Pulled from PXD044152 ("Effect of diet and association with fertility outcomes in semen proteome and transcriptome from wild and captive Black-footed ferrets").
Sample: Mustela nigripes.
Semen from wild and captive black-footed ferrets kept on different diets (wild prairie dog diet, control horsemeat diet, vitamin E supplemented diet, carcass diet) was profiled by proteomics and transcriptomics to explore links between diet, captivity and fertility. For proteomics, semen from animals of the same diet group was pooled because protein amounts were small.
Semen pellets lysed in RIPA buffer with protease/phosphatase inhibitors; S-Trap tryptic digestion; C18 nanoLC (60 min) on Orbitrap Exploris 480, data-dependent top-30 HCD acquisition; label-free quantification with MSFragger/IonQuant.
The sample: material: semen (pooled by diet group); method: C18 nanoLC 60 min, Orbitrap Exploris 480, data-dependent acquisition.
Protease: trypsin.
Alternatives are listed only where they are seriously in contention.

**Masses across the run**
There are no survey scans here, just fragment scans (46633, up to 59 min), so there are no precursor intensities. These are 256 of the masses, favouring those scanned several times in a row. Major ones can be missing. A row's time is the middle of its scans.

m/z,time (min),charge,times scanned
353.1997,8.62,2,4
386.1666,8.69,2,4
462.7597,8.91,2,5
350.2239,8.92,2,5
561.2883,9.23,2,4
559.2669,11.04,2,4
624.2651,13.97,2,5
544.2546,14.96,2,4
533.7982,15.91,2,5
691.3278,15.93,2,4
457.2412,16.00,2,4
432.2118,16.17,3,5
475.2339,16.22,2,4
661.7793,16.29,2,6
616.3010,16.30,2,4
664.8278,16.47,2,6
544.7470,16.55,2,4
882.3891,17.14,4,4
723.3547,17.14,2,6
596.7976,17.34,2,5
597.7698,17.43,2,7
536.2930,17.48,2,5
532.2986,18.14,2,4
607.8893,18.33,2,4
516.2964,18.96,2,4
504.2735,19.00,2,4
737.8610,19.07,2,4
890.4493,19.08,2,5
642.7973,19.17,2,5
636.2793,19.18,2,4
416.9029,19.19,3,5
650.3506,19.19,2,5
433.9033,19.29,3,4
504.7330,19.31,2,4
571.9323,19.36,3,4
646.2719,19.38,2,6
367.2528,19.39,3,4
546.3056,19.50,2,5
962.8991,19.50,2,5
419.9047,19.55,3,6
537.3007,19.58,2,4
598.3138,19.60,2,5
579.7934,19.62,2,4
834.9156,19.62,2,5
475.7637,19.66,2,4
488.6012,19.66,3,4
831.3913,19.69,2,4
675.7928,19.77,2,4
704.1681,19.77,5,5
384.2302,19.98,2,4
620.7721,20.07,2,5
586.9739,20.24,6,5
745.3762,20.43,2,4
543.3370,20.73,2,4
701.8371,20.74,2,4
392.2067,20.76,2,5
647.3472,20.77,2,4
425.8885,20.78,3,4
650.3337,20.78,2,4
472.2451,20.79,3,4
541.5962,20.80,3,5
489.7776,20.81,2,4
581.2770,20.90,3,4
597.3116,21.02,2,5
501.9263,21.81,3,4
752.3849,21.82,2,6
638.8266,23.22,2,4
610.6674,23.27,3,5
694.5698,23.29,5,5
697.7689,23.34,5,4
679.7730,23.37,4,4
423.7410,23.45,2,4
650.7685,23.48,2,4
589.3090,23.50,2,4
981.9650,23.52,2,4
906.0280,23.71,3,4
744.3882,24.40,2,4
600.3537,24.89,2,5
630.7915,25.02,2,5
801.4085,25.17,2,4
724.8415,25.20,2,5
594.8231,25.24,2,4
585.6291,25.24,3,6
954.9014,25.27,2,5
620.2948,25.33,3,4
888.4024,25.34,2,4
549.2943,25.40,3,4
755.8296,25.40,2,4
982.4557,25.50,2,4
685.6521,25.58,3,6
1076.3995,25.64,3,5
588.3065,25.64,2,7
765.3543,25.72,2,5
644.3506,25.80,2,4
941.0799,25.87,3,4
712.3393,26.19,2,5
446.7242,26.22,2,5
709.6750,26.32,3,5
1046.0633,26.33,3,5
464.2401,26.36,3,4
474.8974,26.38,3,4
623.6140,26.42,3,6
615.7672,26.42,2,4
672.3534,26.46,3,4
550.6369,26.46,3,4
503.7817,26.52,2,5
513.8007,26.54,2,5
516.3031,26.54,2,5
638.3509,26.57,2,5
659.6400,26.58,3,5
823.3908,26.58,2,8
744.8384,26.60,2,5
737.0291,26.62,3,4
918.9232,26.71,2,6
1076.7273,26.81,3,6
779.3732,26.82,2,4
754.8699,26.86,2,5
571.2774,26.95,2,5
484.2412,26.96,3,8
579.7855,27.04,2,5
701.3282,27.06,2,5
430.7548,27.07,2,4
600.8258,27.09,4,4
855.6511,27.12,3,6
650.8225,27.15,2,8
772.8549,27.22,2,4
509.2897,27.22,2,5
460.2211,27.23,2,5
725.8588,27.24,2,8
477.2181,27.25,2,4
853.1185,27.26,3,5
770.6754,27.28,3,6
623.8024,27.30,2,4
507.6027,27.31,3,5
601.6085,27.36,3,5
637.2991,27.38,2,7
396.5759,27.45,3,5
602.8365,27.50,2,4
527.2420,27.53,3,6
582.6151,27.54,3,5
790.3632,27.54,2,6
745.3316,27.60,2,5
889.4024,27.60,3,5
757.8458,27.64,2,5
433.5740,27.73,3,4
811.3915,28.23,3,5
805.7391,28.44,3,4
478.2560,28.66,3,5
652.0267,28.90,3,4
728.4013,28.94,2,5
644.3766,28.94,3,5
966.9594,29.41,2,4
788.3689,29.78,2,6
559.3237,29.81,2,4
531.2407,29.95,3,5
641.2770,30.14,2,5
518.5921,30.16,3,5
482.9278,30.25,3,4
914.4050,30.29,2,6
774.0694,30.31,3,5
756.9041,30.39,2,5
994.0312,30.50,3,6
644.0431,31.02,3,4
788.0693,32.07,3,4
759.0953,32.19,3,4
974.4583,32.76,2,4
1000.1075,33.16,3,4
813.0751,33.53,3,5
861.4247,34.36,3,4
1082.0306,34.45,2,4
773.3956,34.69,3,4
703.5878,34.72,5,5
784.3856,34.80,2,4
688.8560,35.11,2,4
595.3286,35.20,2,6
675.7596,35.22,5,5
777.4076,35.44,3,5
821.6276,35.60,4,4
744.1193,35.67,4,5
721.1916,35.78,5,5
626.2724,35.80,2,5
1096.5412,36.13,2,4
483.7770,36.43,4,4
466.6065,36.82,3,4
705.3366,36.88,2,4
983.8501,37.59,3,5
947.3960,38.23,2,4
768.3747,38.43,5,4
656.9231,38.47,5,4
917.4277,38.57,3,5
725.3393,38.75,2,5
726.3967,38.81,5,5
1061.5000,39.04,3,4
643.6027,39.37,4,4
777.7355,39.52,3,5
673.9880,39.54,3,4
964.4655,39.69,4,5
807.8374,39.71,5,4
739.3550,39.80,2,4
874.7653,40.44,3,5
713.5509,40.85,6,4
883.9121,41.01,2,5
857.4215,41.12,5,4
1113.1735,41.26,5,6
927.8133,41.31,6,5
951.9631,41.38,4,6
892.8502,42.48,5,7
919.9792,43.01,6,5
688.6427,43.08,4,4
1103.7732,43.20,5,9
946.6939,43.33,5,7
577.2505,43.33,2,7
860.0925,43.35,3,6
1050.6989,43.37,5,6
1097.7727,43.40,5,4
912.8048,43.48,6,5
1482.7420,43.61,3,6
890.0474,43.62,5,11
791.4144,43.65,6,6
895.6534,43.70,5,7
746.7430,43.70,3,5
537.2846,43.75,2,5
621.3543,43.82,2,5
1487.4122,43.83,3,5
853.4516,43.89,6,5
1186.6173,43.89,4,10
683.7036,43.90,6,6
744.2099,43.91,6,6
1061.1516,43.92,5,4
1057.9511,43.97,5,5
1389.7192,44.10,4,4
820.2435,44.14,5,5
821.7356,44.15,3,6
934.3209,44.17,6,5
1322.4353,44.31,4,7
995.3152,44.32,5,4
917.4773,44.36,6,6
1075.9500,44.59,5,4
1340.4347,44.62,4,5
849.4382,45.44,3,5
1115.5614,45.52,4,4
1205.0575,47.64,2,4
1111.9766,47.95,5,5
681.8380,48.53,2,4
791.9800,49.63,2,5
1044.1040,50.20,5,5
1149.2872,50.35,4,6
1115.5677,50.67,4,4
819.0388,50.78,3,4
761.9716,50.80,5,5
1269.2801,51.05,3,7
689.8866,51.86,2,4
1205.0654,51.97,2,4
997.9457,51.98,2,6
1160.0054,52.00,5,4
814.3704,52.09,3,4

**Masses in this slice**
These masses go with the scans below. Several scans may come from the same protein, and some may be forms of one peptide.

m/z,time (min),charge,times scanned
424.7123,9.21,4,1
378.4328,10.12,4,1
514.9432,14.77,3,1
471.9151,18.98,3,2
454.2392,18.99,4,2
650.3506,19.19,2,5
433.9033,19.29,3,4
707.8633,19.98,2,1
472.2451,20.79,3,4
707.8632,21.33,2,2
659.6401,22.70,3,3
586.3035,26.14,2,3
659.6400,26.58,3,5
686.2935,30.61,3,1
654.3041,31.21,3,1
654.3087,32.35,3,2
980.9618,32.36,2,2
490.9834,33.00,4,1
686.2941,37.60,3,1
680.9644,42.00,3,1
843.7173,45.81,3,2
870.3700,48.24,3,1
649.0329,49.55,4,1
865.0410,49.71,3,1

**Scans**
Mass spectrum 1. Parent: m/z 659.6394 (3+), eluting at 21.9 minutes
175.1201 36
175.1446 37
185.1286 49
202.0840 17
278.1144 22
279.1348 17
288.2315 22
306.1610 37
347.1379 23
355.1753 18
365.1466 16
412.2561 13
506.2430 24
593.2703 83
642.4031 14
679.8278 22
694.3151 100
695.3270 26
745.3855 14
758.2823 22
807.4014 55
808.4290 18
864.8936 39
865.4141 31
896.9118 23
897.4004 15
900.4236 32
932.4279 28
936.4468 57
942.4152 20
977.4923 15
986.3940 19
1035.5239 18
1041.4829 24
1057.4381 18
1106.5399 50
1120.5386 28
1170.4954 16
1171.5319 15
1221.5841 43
Fragment annotation: 175.1201 = y1, 306.1610 = y2, 506.2430 = y4, 593.2703 = y5, 694.3151 = y6, 807.4014 = y7, 936.4468 = y8, 1035.5239 = y9, 1106.5399 = y10, 1221.5841 = y11, 679.8278 = y12(2+), 896.9118 = y16(2+), 932.4279 = y17(2+), 185.1286 = b2, 942.4152 = b9, 1041.4829 = b10, 1170.4954 = b11, 900.4236 = y17-64(2+)
Suggested sequence: IASEM[+15.9949]AHDAVELTSAEMR
Chance of being right: 0.99
Source protein: A-kinase anchor protein 4 (AKAP4, A0A8U0MUB6, Mustela putorius)

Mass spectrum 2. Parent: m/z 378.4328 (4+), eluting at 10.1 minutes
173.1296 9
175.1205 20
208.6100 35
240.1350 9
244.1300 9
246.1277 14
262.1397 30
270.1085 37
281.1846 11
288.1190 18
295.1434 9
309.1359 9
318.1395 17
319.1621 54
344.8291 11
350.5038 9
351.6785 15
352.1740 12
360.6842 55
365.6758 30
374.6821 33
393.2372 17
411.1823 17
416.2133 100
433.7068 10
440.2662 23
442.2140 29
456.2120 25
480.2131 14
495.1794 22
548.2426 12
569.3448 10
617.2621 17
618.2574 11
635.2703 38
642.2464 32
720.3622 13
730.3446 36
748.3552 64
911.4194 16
Fragment annotation: 262.1397 = y2, 319.1621 = y3, 416.2133 = y4, 208.6100 = y4(2+), 411.1823 = b3, 548.2426 = b4, 635.2703 = b5, 318.1395 = b5(2+), 748.3552 = b6, 374.6821 = b6(2+), 911.4194 = b7, 456.2120 = b7(2+), 244.1300 = y2-18, 617.2621 = b5-18, 309.1359 = b5-18(2+), 730.3446 = b6-18, 365.6758 = b6-18(2+), 246.1277 = a2, 720.3622 = a6, 270.1085 = PGD internal
Suggested sequence: C[+57.0215]LHHSLYPSPGDK
Chance of being right: 0.99
Source protein: A-kinase anchor protein 4 (AKAP4, A0A8U0MUB6, Mustela putorius)

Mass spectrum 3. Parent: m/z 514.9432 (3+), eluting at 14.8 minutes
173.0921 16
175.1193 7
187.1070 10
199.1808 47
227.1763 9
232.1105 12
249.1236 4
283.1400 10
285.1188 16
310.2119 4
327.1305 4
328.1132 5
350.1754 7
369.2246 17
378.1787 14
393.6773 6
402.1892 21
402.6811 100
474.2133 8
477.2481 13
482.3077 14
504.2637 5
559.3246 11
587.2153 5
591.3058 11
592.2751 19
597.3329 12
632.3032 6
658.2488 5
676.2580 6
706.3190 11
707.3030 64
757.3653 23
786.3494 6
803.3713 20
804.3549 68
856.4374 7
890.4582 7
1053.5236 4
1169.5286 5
Fragment annotation: 591.3058 = y5, 890.4582 = y8, 1053.5236 = y9, 187.1070 = y3-17(2+)
Suggested sequence: KTFLYGELSNKN[+0.9840]K
Chance of being right: 0.25
Could also be: KTFLYGELSN[+0.9840]KNK - 0.20; none of these - 0.55
Source protein: A-kinase anchor protein 4 (AKAP4, A0A8U0MUB6, Mustela putorius), if the peptide is right

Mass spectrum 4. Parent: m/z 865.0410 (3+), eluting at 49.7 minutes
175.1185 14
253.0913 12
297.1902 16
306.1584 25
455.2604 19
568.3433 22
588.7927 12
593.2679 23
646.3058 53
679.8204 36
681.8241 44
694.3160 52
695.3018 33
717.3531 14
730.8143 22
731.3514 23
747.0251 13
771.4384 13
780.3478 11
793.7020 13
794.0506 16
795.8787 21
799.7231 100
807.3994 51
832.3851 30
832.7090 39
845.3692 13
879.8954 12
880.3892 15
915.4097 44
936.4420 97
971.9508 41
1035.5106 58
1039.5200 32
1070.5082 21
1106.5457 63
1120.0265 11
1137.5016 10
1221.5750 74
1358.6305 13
Compared with scan 1, this peptide measures about 616.20 Da heavier. Recurring here: scan 1's y5, y6, y7, y8, y9, y10, y11 and y12(2+).
Fragment annotation: 175.1185 = y1, 306.1584 = y2, 593.2679 = y5, 694.3160 = y6, 807.3994 = y7, 936.4420 = y8, 1035.5106 = y9, 1106.5457 = y10, 1221.5750 = y11, 1358.6305 = y12, 679.8204 = y12(2+), 879.8954 = y16-98(2+), 915.4097 = y17-98(2+), 971.9508 = y18-98(2+), 455.2604 = b5-98, 568.3433 = b6-98, 1137.5016 = b11-98, 730.8143 = b14-98(2+), 780.3478 = b15-98(2+), 832.3851 = prec-98(3+), 253.0913 = HD internal, 880.3892 = y16-98(2+) iso1
Suggested sequence: SAVS[+79.9663]KIAS[+79.9663]EMAHDAVELTSAEMR
Chance of being right: 0.60
Could also be: S[+79.9663]AVSKIAS[+79.9663]EMAHDAVELTSAEMR - 0.35
Source protein: A-kinase anchor protein 4 (AKAP4, A0A8U0MUB6, Mustela putorius)

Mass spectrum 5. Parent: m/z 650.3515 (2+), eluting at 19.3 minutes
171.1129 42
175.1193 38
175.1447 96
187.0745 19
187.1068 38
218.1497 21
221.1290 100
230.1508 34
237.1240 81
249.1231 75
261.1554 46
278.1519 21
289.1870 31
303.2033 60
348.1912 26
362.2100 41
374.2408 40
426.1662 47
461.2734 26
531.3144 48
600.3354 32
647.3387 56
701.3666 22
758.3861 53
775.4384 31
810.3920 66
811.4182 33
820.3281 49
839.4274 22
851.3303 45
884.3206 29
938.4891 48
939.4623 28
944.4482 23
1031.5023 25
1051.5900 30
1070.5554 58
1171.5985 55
Fragment annotation: 261.1554 = y2, 348.1912 = y3, 461.2734 = y4, 647.3387 = y6, 810.3920 = y7, 1070.5554 = y9, 1171.5985 = y10, 230.1508 = b2, 839.4274 = b7, 362.2100 = TFL internal
Suggested sequence: KTFLYGELSNK
Chance of being right: 0.99
Source protein: A-kinase anchor protein 4 (AKAP4, A0A8U0MUB6, Mustela putorius)

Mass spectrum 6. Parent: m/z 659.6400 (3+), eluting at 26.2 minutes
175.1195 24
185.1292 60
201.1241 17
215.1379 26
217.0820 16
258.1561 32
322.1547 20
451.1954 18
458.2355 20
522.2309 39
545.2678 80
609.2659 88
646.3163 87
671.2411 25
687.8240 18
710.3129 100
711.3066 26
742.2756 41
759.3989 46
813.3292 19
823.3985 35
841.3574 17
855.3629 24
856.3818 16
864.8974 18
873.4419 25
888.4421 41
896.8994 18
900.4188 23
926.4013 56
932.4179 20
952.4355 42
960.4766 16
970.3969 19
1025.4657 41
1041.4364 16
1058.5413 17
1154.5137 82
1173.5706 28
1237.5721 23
Same precursor as scan 1, but 4 min later. A modification may sit on another residue here, which would move the fragments between the two sites. Shared peaks include scan 1's b2, y1, y16(2+) and y17(2+).
Fragment annotation: 175.1195 = y1, 322.1547 = y2, 451.1954 = y3, 522.2309 = y4, 609.2659 = y5, 710.3129 = y6, 823.3985 = y7, 952.4355 = y8, 1237.5721 = y11, 687.8240 = y12(2+), 896.8994 = y16(2+), 932.4179 = y17(2+), 185.1292 = b2, 855.3629 = b8, 926.4013 = b9, 1025.4657 = b10, 1154.5137 = b11, 258.1561 = y2-64, 458.2355 = y4-64, 545.2678 = y5-64, 646.3163 = y6-64, 759.3989 = y7-64, 888.4421 = y8-64, 1058.5413 = y10-64, 1173.5706 = y11-64, 864.8974 = y16-64(2+), 900.4188 = y17-64(2+), 215.1379 = LT internal, 217.0820 = SE internal
Suggested sequence: IASEMAHDAVELTSAEM[+15.9949]R
Chance of being right: 0.99
Source protein: A-kinase anchor protein 4 (AKAP4, A0A8U0MUB6, Mustela putorius)

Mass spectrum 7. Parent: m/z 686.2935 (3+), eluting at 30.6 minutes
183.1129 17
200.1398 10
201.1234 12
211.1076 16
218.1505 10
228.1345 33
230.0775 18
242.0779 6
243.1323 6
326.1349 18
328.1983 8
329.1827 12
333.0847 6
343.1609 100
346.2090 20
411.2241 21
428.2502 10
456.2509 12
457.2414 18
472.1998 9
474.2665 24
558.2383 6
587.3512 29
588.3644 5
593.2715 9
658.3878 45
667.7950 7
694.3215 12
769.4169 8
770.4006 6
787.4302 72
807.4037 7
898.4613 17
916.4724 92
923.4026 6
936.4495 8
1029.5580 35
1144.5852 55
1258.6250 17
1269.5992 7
Against scan 1, the neutral mass is about 79.96 Da heavier. Shared peaks include scan 1's y5, y6, y7 and y8.
Fragment annotation: 593.2715 = y5, 694.3215 = y6, 807.4037 = y7, 936.4495 = y8, 923.4026 = y17-98(2+)
Suggested sequence: IAS[+79.9663]EM[+15.9949]AHDAVELTSAEMR
Chance of being right: 0.90
Source protein: A-kinase anchor protein 4 (AKAP4, A0A8U0MUB6, Mustela putorius)
Likely interfering peptide: LNDLEEALQQAK, charge 2, m/z 686.36; its peaks: 218.1505 = y2, 228.1345 = b2, 343.1609 = b3, 346.2090 = y3, 474.2665 = y4, 587.3512 = y5, 658.3878 = y6, 787.4302 = y7, 916.4724 = y8, 1029.5580 = y9, 1144.5852 = y10, 1258.6250 = y11

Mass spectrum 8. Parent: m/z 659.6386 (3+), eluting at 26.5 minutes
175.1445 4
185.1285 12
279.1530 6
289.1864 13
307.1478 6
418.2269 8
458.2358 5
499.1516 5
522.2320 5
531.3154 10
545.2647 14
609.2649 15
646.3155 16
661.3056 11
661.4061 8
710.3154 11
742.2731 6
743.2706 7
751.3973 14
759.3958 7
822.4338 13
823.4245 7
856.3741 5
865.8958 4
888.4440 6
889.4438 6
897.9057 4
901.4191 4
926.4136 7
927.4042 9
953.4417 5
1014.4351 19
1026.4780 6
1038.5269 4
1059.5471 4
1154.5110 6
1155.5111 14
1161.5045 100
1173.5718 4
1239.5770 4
The same precursor as scan 6 and at about the same time. Shared peaks include scan 6's b2, b9, b11, y4, y5 and y6.
Fragment annotation: 522.2320 = y4, 609.2649 = y5, 710.3154 = y6, 185.1285 = b2, 926.4136 = b9, 1154.5110 = b11, 458.2358 = y4-64, 545.2647 = y5-64, 646.3155 = y6-64, 759.3958 = y7-64, 888.4440 = y8-64, 1173.5718 = y11-64, 889.4438 = y8-64 iso1
Suggested sequence: IASEMAHDAVELTSAEM[+15.9949]R
Chance of being right: 0.90
Source protein: A-kinase anchor protein 4 (AKAP4, A0A8U0MUB6, Mustela putorius)

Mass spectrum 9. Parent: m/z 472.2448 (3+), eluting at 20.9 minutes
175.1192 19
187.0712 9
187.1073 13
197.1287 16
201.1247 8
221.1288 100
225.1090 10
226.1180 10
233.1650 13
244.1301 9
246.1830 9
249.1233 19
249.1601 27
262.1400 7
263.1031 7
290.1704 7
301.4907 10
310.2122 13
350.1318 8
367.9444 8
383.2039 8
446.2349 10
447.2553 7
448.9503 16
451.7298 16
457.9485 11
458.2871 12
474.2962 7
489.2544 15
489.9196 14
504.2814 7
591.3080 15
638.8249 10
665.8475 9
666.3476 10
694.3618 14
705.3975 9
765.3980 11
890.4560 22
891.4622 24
Fragment annotation: 262.1400 = y2, 504.2814 = y4, 591.3080 = y5, 890.4560 = y8, 249.1233 = b2, 187.1073 = y3-17(2+), 244.1301 = y4-17(2+), 221.1288 = a2, 350.1318 = YGE internal, 891.4622 = y8 iso1
Suggested sequence: TFLYGELSNKN[+0.9840]K
Chance of being right: 0.75
Could also be: TFLYGELSN[+0.9840]KNK - 0.05; none of these - 0.20
Source protein: A-kinase anchor protein 4 (AKAP4, A0A8U0MUB6, Mustela putorius), if the peptide is right

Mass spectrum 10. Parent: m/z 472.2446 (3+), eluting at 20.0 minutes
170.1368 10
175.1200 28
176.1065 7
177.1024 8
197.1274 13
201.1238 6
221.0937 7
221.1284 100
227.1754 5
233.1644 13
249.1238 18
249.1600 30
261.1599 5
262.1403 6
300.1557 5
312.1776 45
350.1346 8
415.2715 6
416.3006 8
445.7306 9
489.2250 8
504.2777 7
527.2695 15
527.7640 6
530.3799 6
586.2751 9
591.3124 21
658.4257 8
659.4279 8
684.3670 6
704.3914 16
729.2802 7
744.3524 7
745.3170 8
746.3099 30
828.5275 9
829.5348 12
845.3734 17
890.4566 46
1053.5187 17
Fragment annotation: 262.1403 = y2, 504.2777 = y4, 591.3124 = y5, 704.3914 = y6, 890.4566 = y8, 445.7306 = y8(2+), 1053.5187 = y9, 527.2695 = y9(2+), 249.1238 = b2, 221.1284 = a2, 201.1238 = LS internal, 221.0937 = YG internal, 233.1644 = FL-28 internal, 261.1599 = FL internal, 300.1557 = GEL internal, 350.1346 = YGE internal
Suggested sequence: TFLYGELSNKN[+0.9840]K
Chance of being right: 0.80
Could also be: TFLYGELSN[+0.9840]KNK - 0.20
Source protein: A-kinase anchor protein 4 (AKAP4, A0A8U0MUB6, Mustela putorius)

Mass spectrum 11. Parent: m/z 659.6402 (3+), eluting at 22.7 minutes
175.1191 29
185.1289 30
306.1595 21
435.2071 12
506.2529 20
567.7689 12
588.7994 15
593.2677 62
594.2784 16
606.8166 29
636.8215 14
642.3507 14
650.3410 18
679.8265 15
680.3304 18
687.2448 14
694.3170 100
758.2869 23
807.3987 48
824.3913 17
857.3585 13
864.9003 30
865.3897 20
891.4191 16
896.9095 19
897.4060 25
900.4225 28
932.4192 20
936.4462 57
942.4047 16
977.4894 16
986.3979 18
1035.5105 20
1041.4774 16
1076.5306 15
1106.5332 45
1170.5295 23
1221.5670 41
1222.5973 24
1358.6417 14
Same precursor as scan 6, but 4 min earlier. A modification may sit on another residue here, which would move the fragments between the two sites. Recurring here: that scan's b2, y1, y16(2+) and y17(2+).
Fragment annotation: 175.1191 = y1, 306.1595 = y2, 435.2071 = y3, 593.2677 = y5, 694.3170 = y6, 807.3987 = y7, 936.4462 = y8, 1035.5105 = y9, 1106.5332 = y10, 1221.5670 = y11, 1358.6417 = y12, 679.8265 = y12(2+), 896.9095 = y16(2+), 932.4192 = y17(2+), 185.1289 = b2, 942.4047 = b9, 1041.4774 = b10, 1170.5295 = b11, 864.9003 = y16-64(2+), 900.4225 = y17-64(2+), 680.3304 = y12(2+) iso1, 897.4060 = y16(2+) iso1
Suggested sequence: IASEM[+15.9949]AHDAVELTSAEMR
Chance of being right: 0.99
Source protein: A-kinase anchor protein 4 (AKAP4, A0A8U0MUB6, Mustela putorius)

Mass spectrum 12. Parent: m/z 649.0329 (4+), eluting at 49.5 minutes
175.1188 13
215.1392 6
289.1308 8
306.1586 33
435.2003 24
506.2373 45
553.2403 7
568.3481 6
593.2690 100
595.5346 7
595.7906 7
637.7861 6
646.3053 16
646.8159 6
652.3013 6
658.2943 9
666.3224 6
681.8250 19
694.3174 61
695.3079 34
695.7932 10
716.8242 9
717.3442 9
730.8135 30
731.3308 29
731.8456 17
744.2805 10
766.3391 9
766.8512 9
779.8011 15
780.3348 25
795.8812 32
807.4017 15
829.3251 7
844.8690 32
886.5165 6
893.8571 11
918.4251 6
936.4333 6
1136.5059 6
Compared with scan 7, this peptide measures about 536.24 Da heavier. The peaks in common include that scan's y5, y6, y7 and y8.
Fragment annotation: 175.1188 = y1, 306.1586 = y2, 435.2003 = y3, 506.2373 = y4, 593.2690 = y5, 694.3174 = y6, 807.4017 = y7, 936.4333 = y8, 553.2403 = b5, 666.3224 = b6, 744.2805 = b13(2+), 779.8011 = b14(2+), 893.8571 = b16(2+), 289.1308 = y2-17, 918.4251 = y8-18, 568.3481 = b6-98, 637.7861 = b12-98(2+), 730.8135 = b14-98(2+), 844.8690 = b16-98(2+), 215.1392 = LT internal
Suggested sequence: SAVS[+79.9663]KIAS[+79.9663]EMAHDAVELTSAEMR
Chance of being right: 0.70
Could also be: S[+79.9663]AVSKIAS[+79.9663]EMAHDAVELTSAEMR - 0.30
Source protein: A-kinase anchor protein 4 (AKAP4, A0A8U0MUB6, Mustela putorius)

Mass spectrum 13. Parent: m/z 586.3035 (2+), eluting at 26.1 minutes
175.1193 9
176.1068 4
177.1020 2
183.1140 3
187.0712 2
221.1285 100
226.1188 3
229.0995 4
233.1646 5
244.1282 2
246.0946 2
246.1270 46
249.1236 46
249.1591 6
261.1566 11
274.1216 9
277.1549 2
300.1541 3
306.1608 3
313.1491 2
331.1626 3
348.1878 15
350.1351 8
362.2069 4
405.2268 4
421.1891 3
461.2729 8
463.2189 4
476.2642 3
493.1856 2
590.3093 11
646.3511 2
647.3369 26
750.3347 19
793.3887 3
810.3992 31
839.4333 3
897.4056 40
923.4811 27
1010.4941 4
Against scan 5, this peptide measures about 128.10 Da lighter. The peaks in common include that scan's y2, y3, y4, y6 and y7.
Fragment annotation: 261.1566 = y2, 348.1878 = y3, 461.2729 = y4, 590.3093 = y5, 647.3369 = y6, 810.3992 = y7, 923.4811 = y8, 249.1236 = b2, 362.2069 = b3, 244.1282 = y2-17, 331.1626 = y3-17, 221.1285 = a2, 187.0712 = GE internal, 249.1591 = LY-28 internal, 277.1549 = LY internal, 300.1541 = GEL internal, 350.1351 = YGE internal, 463.2189 = LYGE internal
Suggested sequence: TFLYGELSNK
Chance of being right: 0.99
Source protein: A-kinase anchor protein 4 (AKAP4, A0A8U0MUB6, Mustela putorius)
Likely interfering peptide: C[+57.0215]LFC[+57.0215]NAVMR, charge 2, m/z 585.76; its peaks: 175.1193 = y1, 274.1216 = b2, 306.1608 = y2, 405.2268 = y3, 421.1891 = b3, 476.2642 = y4, 750.3347 = y6, 897.4056 = y7, 1010.4941 = y8

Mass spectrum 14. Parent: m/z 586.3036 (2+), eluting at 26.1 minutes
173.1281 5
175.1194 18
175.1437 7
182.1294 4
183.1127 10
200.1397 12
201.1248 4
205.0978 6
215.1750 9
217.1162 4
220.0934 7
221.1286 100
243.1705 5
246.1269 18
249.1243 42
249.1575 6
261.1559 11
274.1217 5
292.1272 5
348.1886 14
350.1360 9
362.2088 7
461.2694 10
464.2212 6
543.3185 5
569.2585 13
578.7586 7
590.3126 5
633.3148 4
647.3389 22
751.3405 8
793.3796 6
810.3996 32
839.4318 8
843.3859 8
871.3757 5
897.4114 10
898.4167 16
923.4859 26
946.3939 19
The same precursor as scan 13 and at about the same time. Shared peaks include that scan's b3, y2, y3, y4, y5, y6, y7 and y8.
Fragment annotation: 261.1559 = y2, 348.1886 = y3, 461.2694 = y4, 590.3126 = y5, 647.3389 = y6, 810.3996 = y7, 923.4859 = y8, 249.1243 = b2, 362.2088 = b3, 793.3796 = y7-17, 221.1286 = a2, 173.1281 = LS-28 internal, 183.1127 = LS-18 internal, 201.1248 = LS internal, 350.1360 = YGE internal
Suggested sequence: TFLYGELSNK
Chance of being right: 0.99
Source protein: A-kinase anchor protein 4 (AKAP4, A0A8U0MUB6, Mustela putorius)

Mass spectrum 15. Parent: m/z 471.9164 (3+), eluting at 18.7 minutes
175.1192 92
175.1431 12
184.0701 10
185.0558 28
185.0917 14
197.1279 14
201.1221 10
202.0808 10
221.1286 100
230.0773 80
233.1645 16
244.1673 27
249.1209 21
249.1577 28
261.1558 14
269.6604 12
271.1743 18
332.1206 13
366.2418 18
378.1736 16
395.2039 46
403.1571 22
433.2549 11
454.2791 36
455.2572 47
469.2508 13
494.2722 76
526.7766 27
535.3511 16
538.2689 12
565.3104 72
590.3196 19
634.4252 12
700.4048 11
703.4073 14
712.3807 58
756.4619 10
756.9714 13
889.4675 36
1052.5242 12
Compared with scan 14, this peptide measures about 242.13 Da heavier. Shared peaks include that scan's b2 and y2. Moved by the same mass: scan 14's y3 to 590.3196 (y5 here), y4 to 703.4073 (y6 here), y6 to 889.4675 (y8 here), y7 to 1052.5242 (y9 here).
Fragment annotation: 261.1558 = y2, 590.3196 = y5, 703.4073 = y6, 889.4675 = y8, 1052.5242 = y9, 526.7766 = y9(2+), 249.1209 = b2, 221.1286 = a2
Suggested sequence: TFLYGELSNKNK
Chance of being right: 0.99
Source protein: A-kinase anchor protein 4 (AKAP4, A0A8U0MUB6, Mustela putorius)

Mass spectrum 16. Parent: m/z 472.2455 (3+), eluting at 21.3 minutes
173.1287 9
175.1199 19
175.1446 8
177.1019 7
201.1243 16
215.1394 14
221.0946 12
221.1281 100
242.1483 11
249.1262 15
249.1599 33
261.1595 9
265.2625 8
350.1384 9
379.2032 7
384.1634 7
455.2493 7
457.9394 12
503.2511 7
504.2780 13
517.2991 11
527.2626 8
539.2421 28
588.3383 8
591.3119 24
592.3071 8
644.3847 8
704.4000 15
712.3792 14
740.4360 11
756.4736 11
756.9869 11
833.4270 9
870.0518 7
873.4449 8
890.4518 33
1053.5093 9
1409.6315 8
Against scan 15, the neutral mass is about 0.99 Da heavier. The peaks in common include scan 15's b2 and y2. Shifted by that mass, divided by the ion's charge: scan 15's y5 to 591.3119, y6 to 704.4000, y8 to 890.4518, y9 to 1053.5093, y9(2+) to 527.2626.
Fragment annotation: 261.1595 = y2, 504.2780 = y4, 591.3119 = y5, 704.4000 = y6, 833.4270 = y7, 890.4518 = y8, 1053.5093 = y9, 527.2626 = y9(2+), 249.1262 = b2, 873.4449 = y8-17, 221.1281 = a2, 173.1287 = LS-28 internal, 201.1243 = LS internal
Suggested sequence: TFLYGELSN[+0.9840]KNK
Chance of being right: 0.75
Could also be: TFLYGELSNKN[+0.9840]K - 0.25
Source protein: A-kinase anchor protein 4 (AKAP4, A0A8U0MUB6, Mustela putorius)

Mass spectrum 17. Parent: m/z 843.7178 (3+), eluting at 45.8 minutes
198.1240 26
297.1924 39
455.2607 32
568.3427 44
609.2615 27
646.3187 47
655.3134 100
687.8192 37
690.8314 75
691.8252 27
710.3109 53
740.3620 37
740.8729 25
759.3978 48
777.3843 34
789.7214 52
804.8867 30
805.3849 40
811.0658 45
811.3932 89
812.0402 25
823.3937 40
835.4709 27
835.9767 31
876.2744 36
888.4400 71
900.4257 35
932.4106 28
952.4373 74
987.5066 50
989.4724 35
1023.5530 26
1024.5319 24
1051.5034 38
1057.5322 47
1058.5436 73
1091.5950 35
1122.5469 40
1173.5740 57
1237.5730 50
Fragment annotation: 609.2615 = y5, 710.3109 = y6, 823.3937 = y7, 952.4373 = y8, 1051.5034 = y9, 1122.5469 = y10, 1237.5730 = y11, 687.8192 = y12(2+), 932.4106 = y17(2+), 759.3978 = y7-64, 805.3849 = y7-18, 888.4400 = y8-64, 987.5066 = y9-64, 1058.5436 = y10-64, 1173.5740 = y11-64, 455.2607 = b5-98, 568.3427 = b6-98, 1057.5322 = b11-98, 655.3134 = b13-98(2+), 690.8314 = b14-98(2+), 740.3620 = b15-98(2+), 804.8867 = b16-98(2+)
Suggested sequence: S[+79.9663]AVSKIASEMAHDAVELTSAEM[+15.9949]R
Chance of being right: 0.45
Could also be: SAVS[+79.9663]KIASEMAHDAVELTSAEM[+15.9949]R - 0.40
Source protein: A-kinase anchor protein 4 (AKAP4, A0A8U0MUB6, Mustela putorius)

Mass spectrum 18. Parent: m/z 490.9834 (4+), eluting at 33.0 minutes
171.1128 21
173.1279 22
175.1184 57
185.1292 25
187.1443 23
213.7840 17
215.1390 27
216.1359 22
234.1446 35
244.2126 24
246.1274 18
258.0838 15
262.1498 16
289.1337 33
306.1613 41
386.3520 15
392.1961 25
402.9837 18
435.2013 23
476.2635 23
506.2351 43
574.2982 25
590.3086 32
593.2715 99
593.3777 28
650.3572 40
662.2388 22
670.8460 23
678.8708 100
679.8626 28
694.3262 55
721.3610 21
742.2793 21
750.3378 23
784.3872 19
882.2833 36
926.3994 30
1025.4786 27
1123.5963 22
Against scan 8, this peptide measures about 15.99 Da lighter. Shared peaks include that scan's b2 and b9. Shifted by that mass: scan 8's y4 to 506.2351, y5 to 593.2715, y6 to 694.3262.
Fragment annotation: 175.1184 = y1, 306.1613 = y2, 435.2013 = y3, 506.2351 = y4, 593.2715 = y5, 694.3262 = y6, 185.1292 = b2, 926.3994 = b9, 1025.4786 = b10, 289.1337 = y2-17
Suggested sequence: IASEMAHDAVELTSAEMR
Chance of being right: 0.99
Source protein: A-kinase anchor protein 4 (AKAP4, A0A8U0MUB6, Mustela putorius)

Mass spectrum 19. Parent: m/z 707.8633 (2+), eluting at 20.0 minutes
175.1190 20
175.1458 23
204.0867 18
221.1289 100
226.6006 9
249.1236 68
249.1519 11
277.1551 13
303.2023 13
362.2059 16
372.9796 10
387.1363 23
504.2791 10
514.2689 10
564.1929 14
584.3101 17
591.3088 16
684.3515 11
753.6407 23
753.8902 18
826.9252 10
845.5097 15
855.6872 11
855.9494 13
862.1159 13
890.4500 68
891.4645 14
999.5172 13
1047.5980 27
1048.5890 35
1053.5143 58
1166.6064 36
Fragment annotation: 504.2791 = y4, 591.3088 = y5, 890.4500 = y8, 1053.5143 = y9, 1166.6064 = y10, 249.1236 = b2, 362.2059 = b3, 221.1289 = a2, 277.1551 = LY internal
Suggested sequence: TFLYGELSNKN[+0.9840]K
Chance of being right: 0.35
Could also be: TFLYGELSN[+0.9840]KNK - 0.25; none of these - 0.40
Source protein: A-kinase anchor protein 4 (AKAP4, A0A8U0MUB6, Mustela putorius), if the peptide is right

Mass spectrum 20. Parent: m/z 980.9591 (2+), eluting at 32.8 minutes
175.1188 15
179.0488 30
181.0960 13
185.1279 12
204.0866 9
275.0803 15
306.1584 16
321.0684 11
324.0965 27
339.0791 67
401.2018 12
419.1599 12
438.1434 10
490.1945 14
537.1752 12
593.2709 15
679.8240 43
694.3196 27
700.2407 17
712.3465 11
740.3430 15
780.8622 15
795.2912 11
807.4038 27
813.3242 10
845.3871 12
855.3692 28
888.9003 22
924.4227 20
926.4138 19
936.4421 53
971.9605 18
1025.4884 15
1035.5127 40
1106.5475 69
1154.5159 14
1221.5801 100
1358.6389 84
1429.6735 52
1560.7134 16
The same neutral mass as scan 18, at another charge and at about the same time. Recurring here: that scan's b2, b9, y1, y2, y5 and y6.
Fragment annotation: 175.1188 = y1, 306.1584 = y2, 593.2709 = y5, 694.3196 = y6, 807.4038 = y7, 936.4421 = y8, 1035.5127 = y9, 1106.5475 = y10, 1221.5801 = y11, 1358.6389 = y12, 679.8240 = y12(2+), 1429.6735 = y13, 1560.7134 = y14, 780.8622 = y14(2+), 845.3871 = y15(2+), 888.9003 = y16(2+), 924.4227 = y17(2+), 185.1279 = b2, 401.2018 = b4, 740.3430 = b7, 855.3692 = b8, 926.4138 = b9, 1154.5159 = b11, 712.3465 = a7, 971.9605 = prec-18(2+), 419.1599 = ASEM internal
Suggested sequence: IASEMAHDAVELTSAEMR
Chance of being right: 0.99
Source protein: A-kinase anchor protein 4 (AKAP4, A0A8U0MUB6, Mustela putorius)

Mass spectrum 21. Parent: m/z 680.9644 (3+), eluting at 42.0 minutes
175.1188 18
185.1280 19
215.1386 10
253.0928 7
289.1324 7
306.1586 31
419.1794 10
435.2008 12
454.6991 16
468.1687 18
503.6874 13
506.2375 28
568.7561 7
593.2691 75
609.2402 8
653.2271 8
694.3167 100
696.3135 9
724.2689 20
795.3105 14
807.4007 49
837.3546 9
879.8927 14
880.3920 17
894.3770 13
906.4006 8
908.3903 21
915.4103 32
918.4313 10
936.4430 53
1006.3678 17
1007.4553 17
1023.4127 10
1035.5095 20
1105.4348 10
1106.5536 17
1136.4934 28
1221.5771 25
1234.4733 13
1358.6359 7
Against scan 7, this peptide measures about 15.99 Da lighter. The peaks in common include that scan's y5, y6, y7 and y8.
Fragment annotation: 175.1188 = y1, 306.1586 = y2, 435.2008 = y3, 506.2375 = y4, 593.2691 = y5, 694.3167 = y6, 807.4007 = y7, 936.4430 = y8, 1035.5095 = y9, 1106.5536 = y10, 1221.5771 = y11, 1358.6359 = y12, 185.1280 = b2, 468.1687 = b8(2+), 1006.3678 = b9, 503.6874 = b9(2+), 1105.4348 = b10, 1234.4733 = b11, 289.1324 = y2-17, 918.4313 = y8-18, 879.8927 = y16-98(2+), 915.4103 = y17-98(2+), 837.3546 = b8-98, 419.1794 = b8-98(2+), 908.3903 = b9-98, 454.6991 = b9-98(2+), 1007.4553 = b10-98, 1136.4934 = b11-98, 568.7561 = b11-98(2+), 215.1386 = LT internal, 253.0928 = HD internal, 880.3920 = y16-98(2+) iso1
Suggested sequence: IAS[+79.9663]EMAHDAVELTSAEMR
Chance of being right: 0.99
Source protein: A-kinase anchor protein 4 (AKAP4, A0A8U0MUB6, Mustela putorius)

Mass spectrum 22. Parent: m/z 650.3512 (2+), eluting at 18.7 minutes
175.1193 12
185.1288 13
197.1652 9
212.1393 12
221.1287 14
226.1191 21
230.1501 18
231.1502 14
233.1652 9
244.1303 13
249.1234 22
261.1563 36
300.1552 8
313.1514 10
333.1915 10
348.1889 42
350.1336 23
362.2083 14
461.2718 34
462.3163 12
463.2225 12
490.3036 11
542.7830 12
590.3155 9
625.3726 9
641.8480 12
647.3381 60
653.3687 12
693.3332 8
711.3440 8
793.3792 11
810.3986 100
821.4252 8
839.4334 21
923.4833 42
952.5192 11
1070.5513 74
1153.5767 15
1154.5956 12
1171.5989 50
The same precursor as scan 5. Shared peaks include that scan's b7, y2, y3, y4, y6, y7, y9 and y10.
Fragment annotation: 261.1563 = y2, 348.1889 = y3, 461.2718 = y4, 590.3155 = y5, 647.3381 = y6, 810.3986 = y7, 923.4833 = y8, 1070.5513 = y9, 1171.5989 = y10, 230.1501 = b2, 490.3036 = b4, 653.3687 = b5, 839.4334 = b7, 952.5192 = b8, 244.1303 = y2-17, 793.3792 = y7-17, 212.1393 = b2-18, 821.4252 = b7-18, 625.3726 = a5, 221.1287 = TF-28 internal, 249.1234 = TF internal, 300.1552 = GEL internal, 350.1336 = YGE internal, 362.2083 = TFL internal, 463.2225 = LYGE internal
Suggested sequence: KTFLYGELSNK
Chance of being right: 0.99
Source protein: A-kinase anchor protein 4 (AKAP4, A0A8U0MUB6, Mustela putorius)

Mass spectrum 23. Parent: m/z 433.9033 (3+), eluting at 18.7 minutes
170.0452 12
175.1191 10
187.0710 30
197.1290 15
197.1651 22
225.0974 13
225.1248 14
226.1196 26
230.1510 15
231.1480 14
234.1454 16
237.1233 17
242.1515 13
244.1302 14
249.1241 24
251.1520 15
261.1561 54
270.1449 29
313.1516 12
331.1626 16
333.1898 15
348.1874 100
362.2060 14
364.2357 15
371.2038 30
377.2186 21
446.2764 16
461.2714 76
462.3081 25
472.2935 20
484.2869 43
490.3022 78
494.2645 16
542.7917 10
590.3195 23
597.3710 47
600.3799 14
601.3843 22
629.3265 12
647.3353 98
Same neutral mass as scan 22, at another charge and at about the same time. Shared peaks include that scan's b2, b4, y2, y3, y4, y5 and y6.
Fragment annotation: 261.1561 = y2, 348.1874 = y3, 461.2714 = y4, 590.3195 = y5, 647.3353 = y6, 230.1510 = b2, 377.2186 = b3, 490.3022 = b4, 244.1302 = y2-17, 331.1626 = y3-17, 629.3265 = y6-18, 472.2935 = b4-18, 462.3081 = a4, 187.0710 = GE internal, 249.1241 = TF internal, 362.2060 = TFL internal
Suggested sequence: KTFLYGELSNK
Chance of being right: 0.99
Source protein: A-kinase anchor protein 4 (AKAP4, A0A8U0MUB6, Mustela putorius)

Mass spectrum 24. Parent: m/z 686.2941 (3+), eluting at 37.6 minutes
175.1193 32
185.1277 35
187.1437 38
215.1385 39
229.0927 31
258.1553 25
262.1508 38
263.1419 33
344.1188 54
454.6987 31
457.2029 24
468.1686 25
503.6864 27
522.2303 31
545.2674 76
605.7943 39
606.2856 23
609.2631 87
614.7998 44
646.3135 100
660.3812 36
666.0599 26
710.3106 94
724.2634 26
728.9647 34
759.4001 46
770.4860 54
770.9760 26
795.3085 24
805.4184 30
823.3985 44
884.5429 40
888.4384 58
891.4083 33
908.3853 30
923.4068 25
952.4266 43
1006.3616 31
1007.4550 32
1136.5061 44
Relative to scan 21, this peptide measures about 15.99 Da heavier. The peaks in common include that scan's b2, b8(2+), b9, b9(2+) and y1. Moved by the same mass: scan 21's y4 to 522.2303, y5 to 609.2631, y6 to 710.3106, y7 to 823.3985, y8 to 952.4266.
Fragment annotation: 175.1193 = y1, 522.2303 = y4, 609.2631 = y5, 710.3106 = y6, 823.3985 = y7, 952.4266 = y8, 185.1277 = b2, 468.1686 = b8(2+), 1006.3616 = b9, 503.6864 = b9(2+), 258.1553 = y2-64, 545.2674 = y5-64, 646.3135 = y6-64, 759.4001 = y7-64, 888.4384 = y8-64, 923.4068 = y17-98(2+), 908.3853 = b9-98, 454.6987 = b9-98(2+), 1007.4550 = b10-98, 1136.5061 = b11-98
Suggested sequence: IAS[+79.9663]EMAHDAVELTSAEM[+15.9949]R
Chance of being right: 0.99
Source protein: A-kinase anchor protein 4 (AKAP4, A0A8U0MUB6, Mustela putorius)

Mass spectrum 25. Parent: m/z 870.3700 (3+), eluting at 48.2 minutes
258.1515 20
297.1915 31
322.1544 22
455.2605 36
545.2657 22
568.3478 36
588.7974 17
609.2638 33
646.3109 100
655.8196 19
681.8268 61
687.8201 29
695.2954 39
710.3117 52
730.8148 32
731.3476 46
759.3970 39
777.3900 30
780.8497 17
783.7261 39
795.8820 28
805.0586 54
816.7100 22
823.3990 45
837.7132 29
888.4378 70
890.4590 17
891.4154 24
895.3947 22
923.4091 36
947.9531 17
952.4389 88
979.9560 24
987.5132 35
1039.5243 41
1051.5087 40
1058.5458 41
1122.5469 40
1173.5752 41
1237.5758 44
Fragment annotation: 322.1544 = y2, 609.2638 = y5, 710.3117 = y6, 823.3990 = y7, 952.4389 = y8, 1051.5087 = y9, 1122.5469 = y10, 1237.5758 = y11, 687.8201 = y12(2+), 545.2657 = y5-64, 646.3109 = y6-64, 759.3970 = y7-64, 888.4378 = y8-64, 987.5132 = y9-64, 1058.5458 = y10-64, 1173.5752 = y11-64, 655.8196 = y12-64(2+), 923.4091 = y17-98(2+), 979.9560 = y18-98(2+), 455.2605 = b5-98, 568.3478 = b6-98, 695.2954 = b13-98(2+), 730.8148 = b14-98(2+), 837.7132 = prec-98(3+)
Suggested sequence: S[+79.9663]AVSKIAS[+79.9663]EMAHDAVELTSAEM[+15.9949]R
Chance of being right: 0.50
Could also be: SAVS[+79.9663]KIAS[+79.9663]EMAHDAVELTSAEM[+15.9949]R - 0.50
Source protein: A-kinase anchor protein 4 (AKAP4, A0A8U0MUB6, Mustela putorius)

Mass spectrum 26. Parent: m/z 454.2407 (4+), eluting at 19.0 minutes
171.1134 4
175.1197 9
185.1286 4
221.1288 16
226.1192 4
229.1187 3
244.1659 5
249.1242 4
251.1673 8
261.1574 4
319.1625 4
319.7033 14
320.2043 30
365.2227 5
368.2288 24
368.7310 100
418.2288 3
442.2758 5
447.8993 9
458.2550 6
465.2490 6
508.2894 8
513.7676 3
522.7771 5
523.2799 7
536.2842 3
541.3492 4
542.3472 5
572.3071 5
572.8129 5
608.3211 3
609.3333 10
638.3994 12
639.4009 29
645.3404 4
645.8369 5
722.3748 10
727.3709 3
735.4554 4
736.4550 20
Fragment annotation: 319.1625 = y3, 418.2288 = y4, 645.3404 = y12(2+), 249.1242 = b2, 608.3211 = y11-17(2+), 221.1288 = a2, 645.8369 = y12(2+) iso1
Suggested sequence: TFLYGELSNKN[+0.9840]KVGDK
Chance of being right: 0.20
Could also be: TFLYGELSN[+0.9840]KNKVGDK - 0.20; none of these - 0.60
Source protein: A-kinase anchor protein 4 (AKAP4, A0A8U0MUB6, Mustela putorius), if the peptide is right

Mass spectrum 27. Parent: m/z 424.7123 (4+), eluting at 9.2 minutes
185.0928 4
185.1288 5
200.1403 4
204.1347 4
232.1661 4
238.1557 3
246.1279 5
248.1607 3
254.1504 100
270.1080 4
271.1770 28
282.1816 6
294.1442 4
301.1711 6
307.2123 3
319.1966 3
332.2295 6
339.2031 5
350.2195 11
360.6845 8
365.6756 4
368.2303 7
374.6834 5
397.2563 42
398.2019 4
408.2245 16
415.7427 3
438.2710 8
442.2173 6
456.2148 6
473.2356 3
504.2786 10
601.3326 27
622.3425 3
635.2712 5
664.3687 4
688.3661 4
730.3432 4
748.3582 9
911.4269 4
Against scan 2, this peptide measures about 185.12 Da heavier. Shared peaks include scan 2's b5, b6, b6(2+), b7 and b7(2+). Moved by the same mass, divided by the ion's charge: scan 2's y3 to 504.2786 (y5 here), y4 to 601.3326 (y6 here), y4(2+) to 301.1711 (y6(2+) here).
Fragment annotation: 204.1347 = y2, 332.2295 = y3, 504.2786 = y5, 601.3326 = y6, 301.1711 = y6(2+), 688.3661 = y7, 635.2712 = b5, 748.3582 = b6, 374.6834 = b6(2+), 911.4269 = b7, 456.2148 = b7(2+), 730.3432 = b6-18, 365.6756 = b6-18(2+), 246.1279 = a2, 270.1080 = PGD internal, 398.2019 = PGDK internal
Suggested sequence: C[+57.0215]LHHSLYPSPGDKGK
Chance of being right: 0.99
Source protein: A-kinase anchor protein 4 (AKAP4, A0A8U0MUB6, Mustela putorius)

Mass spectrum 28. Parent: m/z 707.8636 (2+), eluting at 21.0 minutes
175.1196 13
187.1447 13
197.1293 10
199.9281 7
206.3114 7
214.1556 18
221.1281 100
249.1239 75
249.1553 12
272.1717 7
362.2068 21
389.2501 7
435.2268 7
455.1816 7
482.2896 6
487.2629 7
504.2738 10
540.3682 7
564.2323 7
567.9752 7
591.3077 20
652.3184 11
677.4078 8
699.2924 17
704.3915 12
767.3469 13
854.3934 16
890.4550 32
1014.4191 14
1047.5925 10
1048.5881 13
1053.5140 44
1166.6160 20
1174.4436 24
Relative to scan 15, the neutral mass is about 0.99 Da heavier. Shared peaks include that scan's b2. Moved by the same mass: that scan's y5 to 591.3077, y6 to 704.3915, y8 to 890.4550, y9 to 1053.5140.
Fragment annotation: 389.2501 = y3, 504.2738 = y4, 591.3077 = y5, 704.3915 = y6, 890.4550 = y8, 1053.5140 = y9, 249.1239 = b2, 362.2068 = b3, 221.1281 = a2
Suggested sequence: TFLYGELSN[+0.9840]KNK
Chance of being right: 0.90
Source protein: A-kinase anchor protein 4 (AKAP4, A0A8U0MUB6, Mustela putorius)

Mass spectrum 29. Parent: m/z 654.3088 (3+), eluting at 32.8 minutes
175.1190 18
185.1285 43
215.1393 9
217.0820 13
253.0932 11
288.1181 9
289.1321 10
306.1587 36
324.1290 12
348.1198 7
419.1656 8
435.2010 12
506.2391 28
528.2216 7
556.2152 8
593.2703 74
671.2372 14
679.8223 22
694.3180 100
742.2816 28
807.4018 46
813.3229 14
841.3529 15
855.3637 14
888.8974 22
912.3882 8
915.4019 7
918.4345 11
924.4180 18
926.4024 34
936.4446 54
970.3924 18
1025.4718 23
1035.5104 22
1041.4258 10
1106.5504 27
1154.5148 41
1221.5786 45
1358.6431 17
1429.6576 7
Same neutral mass as scan 18, in a different charge state and at about the same time. Shared peaks include that scan's b9, b10, y1, y2, y3, y4, y5 and y6.
Fragment annotation: 175.1190 = y1, 306.1587 = y2, 435.2010 = y3, 506.2391 = y4, 593.2703 = y5, 694.3180 = y6, 807.4018 = y7, 936.4446 = y8, 1035.5104 = y9, 1106.5504 = y10, 1221.5786 = y11, 1358.6431 = y12, 679.8223 = y12(2+), 888.8974 = y16(2+), 924.4180 = y17(2+), 185.1285 = b2, 855.3637 = b8, 926.4024 = b9, 1025.4718 = b10, 1154.5148 = b11, 289.1321 = y2-17, 918.4345 = y8-18, 915.4019 = y17-18(2+), 215.1393 = LT internal, 217.0820 = SE internal, 253.0932 = HD internal, 288.1181 = ASE internal, 324.1290 = AHD internal, 348.1198 = SEM internal
Suggested sequence: IASEMAHDAVELTSAEMR
Chance of being right: 0.99
Source protein: A-kinase anchor protein 4 (AKAP4, A0A8U0MUB6, Mustela putorius)

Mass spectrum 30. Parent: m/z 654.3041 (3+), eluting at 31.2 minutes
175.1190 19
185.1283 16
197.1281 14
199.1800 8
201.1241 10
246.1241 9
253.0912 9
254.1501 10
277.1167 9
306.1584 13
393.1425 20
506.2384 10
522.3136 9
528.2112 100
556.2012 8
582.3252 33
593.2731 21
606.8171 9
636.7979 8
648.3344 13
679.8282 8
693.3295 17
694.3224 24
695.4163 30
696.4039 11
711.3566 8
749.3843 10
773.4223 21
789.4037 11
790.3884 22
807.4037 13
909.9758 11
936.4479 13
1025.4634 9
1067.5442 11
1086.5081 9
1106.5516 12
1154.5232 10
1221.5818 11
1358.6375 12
The same neutral mass as scan 20, at another charge, but 2 min earlier. Shared peaks include scan 20's y5, y6, y7, y8, y10, y11, y12 and y12(2+).
Fragment annotation: 175.1190 = y1, 306.1584 = y2, 506.2384 = y4, 593.2731 = y5, 694.3224 = y6, 807.4037 = y7, 936.4479 = y8, 1106.5516 = y10, 1221.5818 = y11, 1358.6375 = y12, 679.8282 = y12(2+), 185.1283 = b2, 1025.4634 = b10, 1154.5232 = b11, 789.4037 = y7-18, 790.3884 = y7-17, 254.1501 = b3-18
Suggested sequence: IASEMAHDAVELTSAEMR
Chance of being right: 0.90
Source protein: A-kinase anchor protein 4 (AKAP4, A0A8U0MUB6, Mustela putorius)

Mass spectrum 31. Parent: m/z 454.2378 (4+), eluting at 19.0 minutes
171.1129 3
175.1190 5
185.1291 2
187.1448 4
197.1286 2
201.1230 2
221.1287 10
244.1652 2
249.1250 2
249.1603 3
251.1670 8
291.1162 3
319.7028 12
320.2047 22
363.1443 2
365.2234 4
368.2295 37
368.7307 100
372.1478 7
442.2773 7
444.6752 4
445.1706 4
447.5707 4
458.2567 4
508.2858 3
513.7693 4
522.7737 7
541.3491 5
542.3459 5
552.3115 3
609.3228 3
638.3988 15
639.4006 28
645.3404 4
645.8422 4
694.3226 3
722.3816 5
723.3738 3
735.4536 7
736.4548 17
Fragment annotation: -
Suggested sequence: unknown

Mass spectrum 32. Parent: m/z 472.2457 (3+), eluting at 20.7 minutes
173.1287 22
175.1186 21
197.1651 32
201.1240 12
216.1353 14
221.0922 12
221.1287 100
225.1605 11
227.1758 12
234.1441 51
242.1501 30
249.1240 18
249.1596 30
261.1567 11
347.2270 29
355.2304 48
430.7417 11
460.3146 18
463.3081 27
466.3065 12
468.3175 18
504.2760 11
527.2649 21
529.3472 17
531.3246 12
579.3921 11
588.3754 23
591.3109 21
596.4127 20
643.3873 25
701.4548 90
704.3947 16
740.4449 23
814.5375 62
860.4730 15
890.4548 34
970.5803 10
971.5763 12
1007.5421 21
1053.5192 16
Same neutral mass as scan 28, in a different charge state and at about the same time. Shared peaks include scan 28's b2, y4, y5, y6, y8 and y9.
Fragment annotation: 261.1567 = y2, 504.2760 = y4, 591.3109 = y5, 704.3947 = y6, 890.4548 = y8, 1053.5192 = y9, 527.2649 = y9(2+), 249.1240 = b2, 221.1287 = a2
Suggested sequence: TFLYGELSN[+0.9840]KNK
Chance of being right: 0.90
Could also be: TFLYGELSNKN[+0.9840]K - 0.05
Source protein: A-kinase anchor protein 4 (AKAP4, A0A8U0MUB6, Mustela putorius)

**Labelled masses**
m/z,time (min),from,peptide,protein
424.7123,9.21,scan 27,C[+57.0215]LHHSLYPSPGDKGK,AKAP4
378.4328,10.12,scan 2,C[+57.0215]LHHSLYPSPGDK,AKAP4
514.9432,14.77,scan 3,KTFLYGELSNKN[+0.9840]K (only a guess),"AKAP4, if the peptide is right"
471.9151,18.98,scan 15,TFLYGELSNKNK,AKAP4
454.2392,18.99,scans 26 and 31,TFLYGELSNKN[+0.9840]KVGDK (only a guess),"AKAP4, if the peptide is right"
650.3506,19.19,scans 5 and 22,KTFLYGELSNK,AKAP4
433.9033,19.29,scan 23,KTFLYGELSNK,AKAP4
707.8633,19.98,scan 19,TFLYGELSNKN[+0.9840]K (only a guess),"AKAP4, if the peptide is right"
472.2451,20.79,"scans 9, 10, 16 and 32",TFLYGELSN[+0.9840]KNK (site uncertain),AKAP4
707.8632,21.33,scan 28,TFLYGELSN[+0.9840]KNK,AKAP4
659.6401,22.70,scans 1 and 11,IASEM[+15.9949]AHDAVELTSAEMR,AKAP4
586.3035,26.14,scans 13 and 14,TFLYGELSNK,AKAP4
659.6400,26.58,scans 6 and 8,IASEMAHDAVELTSAEM[+15.9949]R,AKAP4
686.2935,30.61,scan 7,IAS[+79.9663]EM[+15.9949]AHDAVELTSAEMR,AKAP4
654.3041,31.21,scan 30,IASEMAHDAVELTSAEMR,AKAP4
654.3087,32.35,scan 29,IASEMAHDAVELTSAEMR,AKAP4
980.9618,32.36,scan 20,IASEMAHDAVELTSAEMR,AKAP4
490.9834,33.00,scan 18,IASEMAHDAVELTSAEMR,AKAP4
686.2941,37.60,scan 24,IAS[+79.9663]EMAHDAVELTSAEM[+15.9949]R,AKAP4
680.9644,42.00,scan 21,IAS[+79.9663]EMAHDAVELTSAEMR,AKAP4
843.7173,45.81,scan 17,S[+79.9663]AVSKIASEMAHDAVELTSAEM[+15.9949]R (site uncertain),AKAP4
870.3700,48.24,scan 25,S[+79.9663]AVSKIAS[+79.9663]EMAHDAVELTSAEM[+15.9949]R (site uncertain),AKAP4
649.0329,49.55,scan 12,SAVS[+79.9663]KIAS[+79.9663]EMAHDAVELTSAEMR (site uncertain),AKAP4
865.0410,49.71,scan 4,SAVS[+79.9663]KIAS[+79.9663]EMAHDAVELTSAEMR (site uncertain),AKAP4

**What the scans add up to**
- Scans 1, 2, 4, 5, 6, 7, 8, 10, 11, 12, 13, 14, 15, 16, 17, 18, 20, 21, 22, 23, 24, 25, 27, 28, 29, 30 and 32: 7 peptides of A-kinase anchor protein 4 (AKAP4, A0A8U0MUB6, Mustela putorius). These scans cover residues 237-251, 256-278 and 290-302 of its 847 residues. Scans 3, 9, 19 and 26 may belong here too.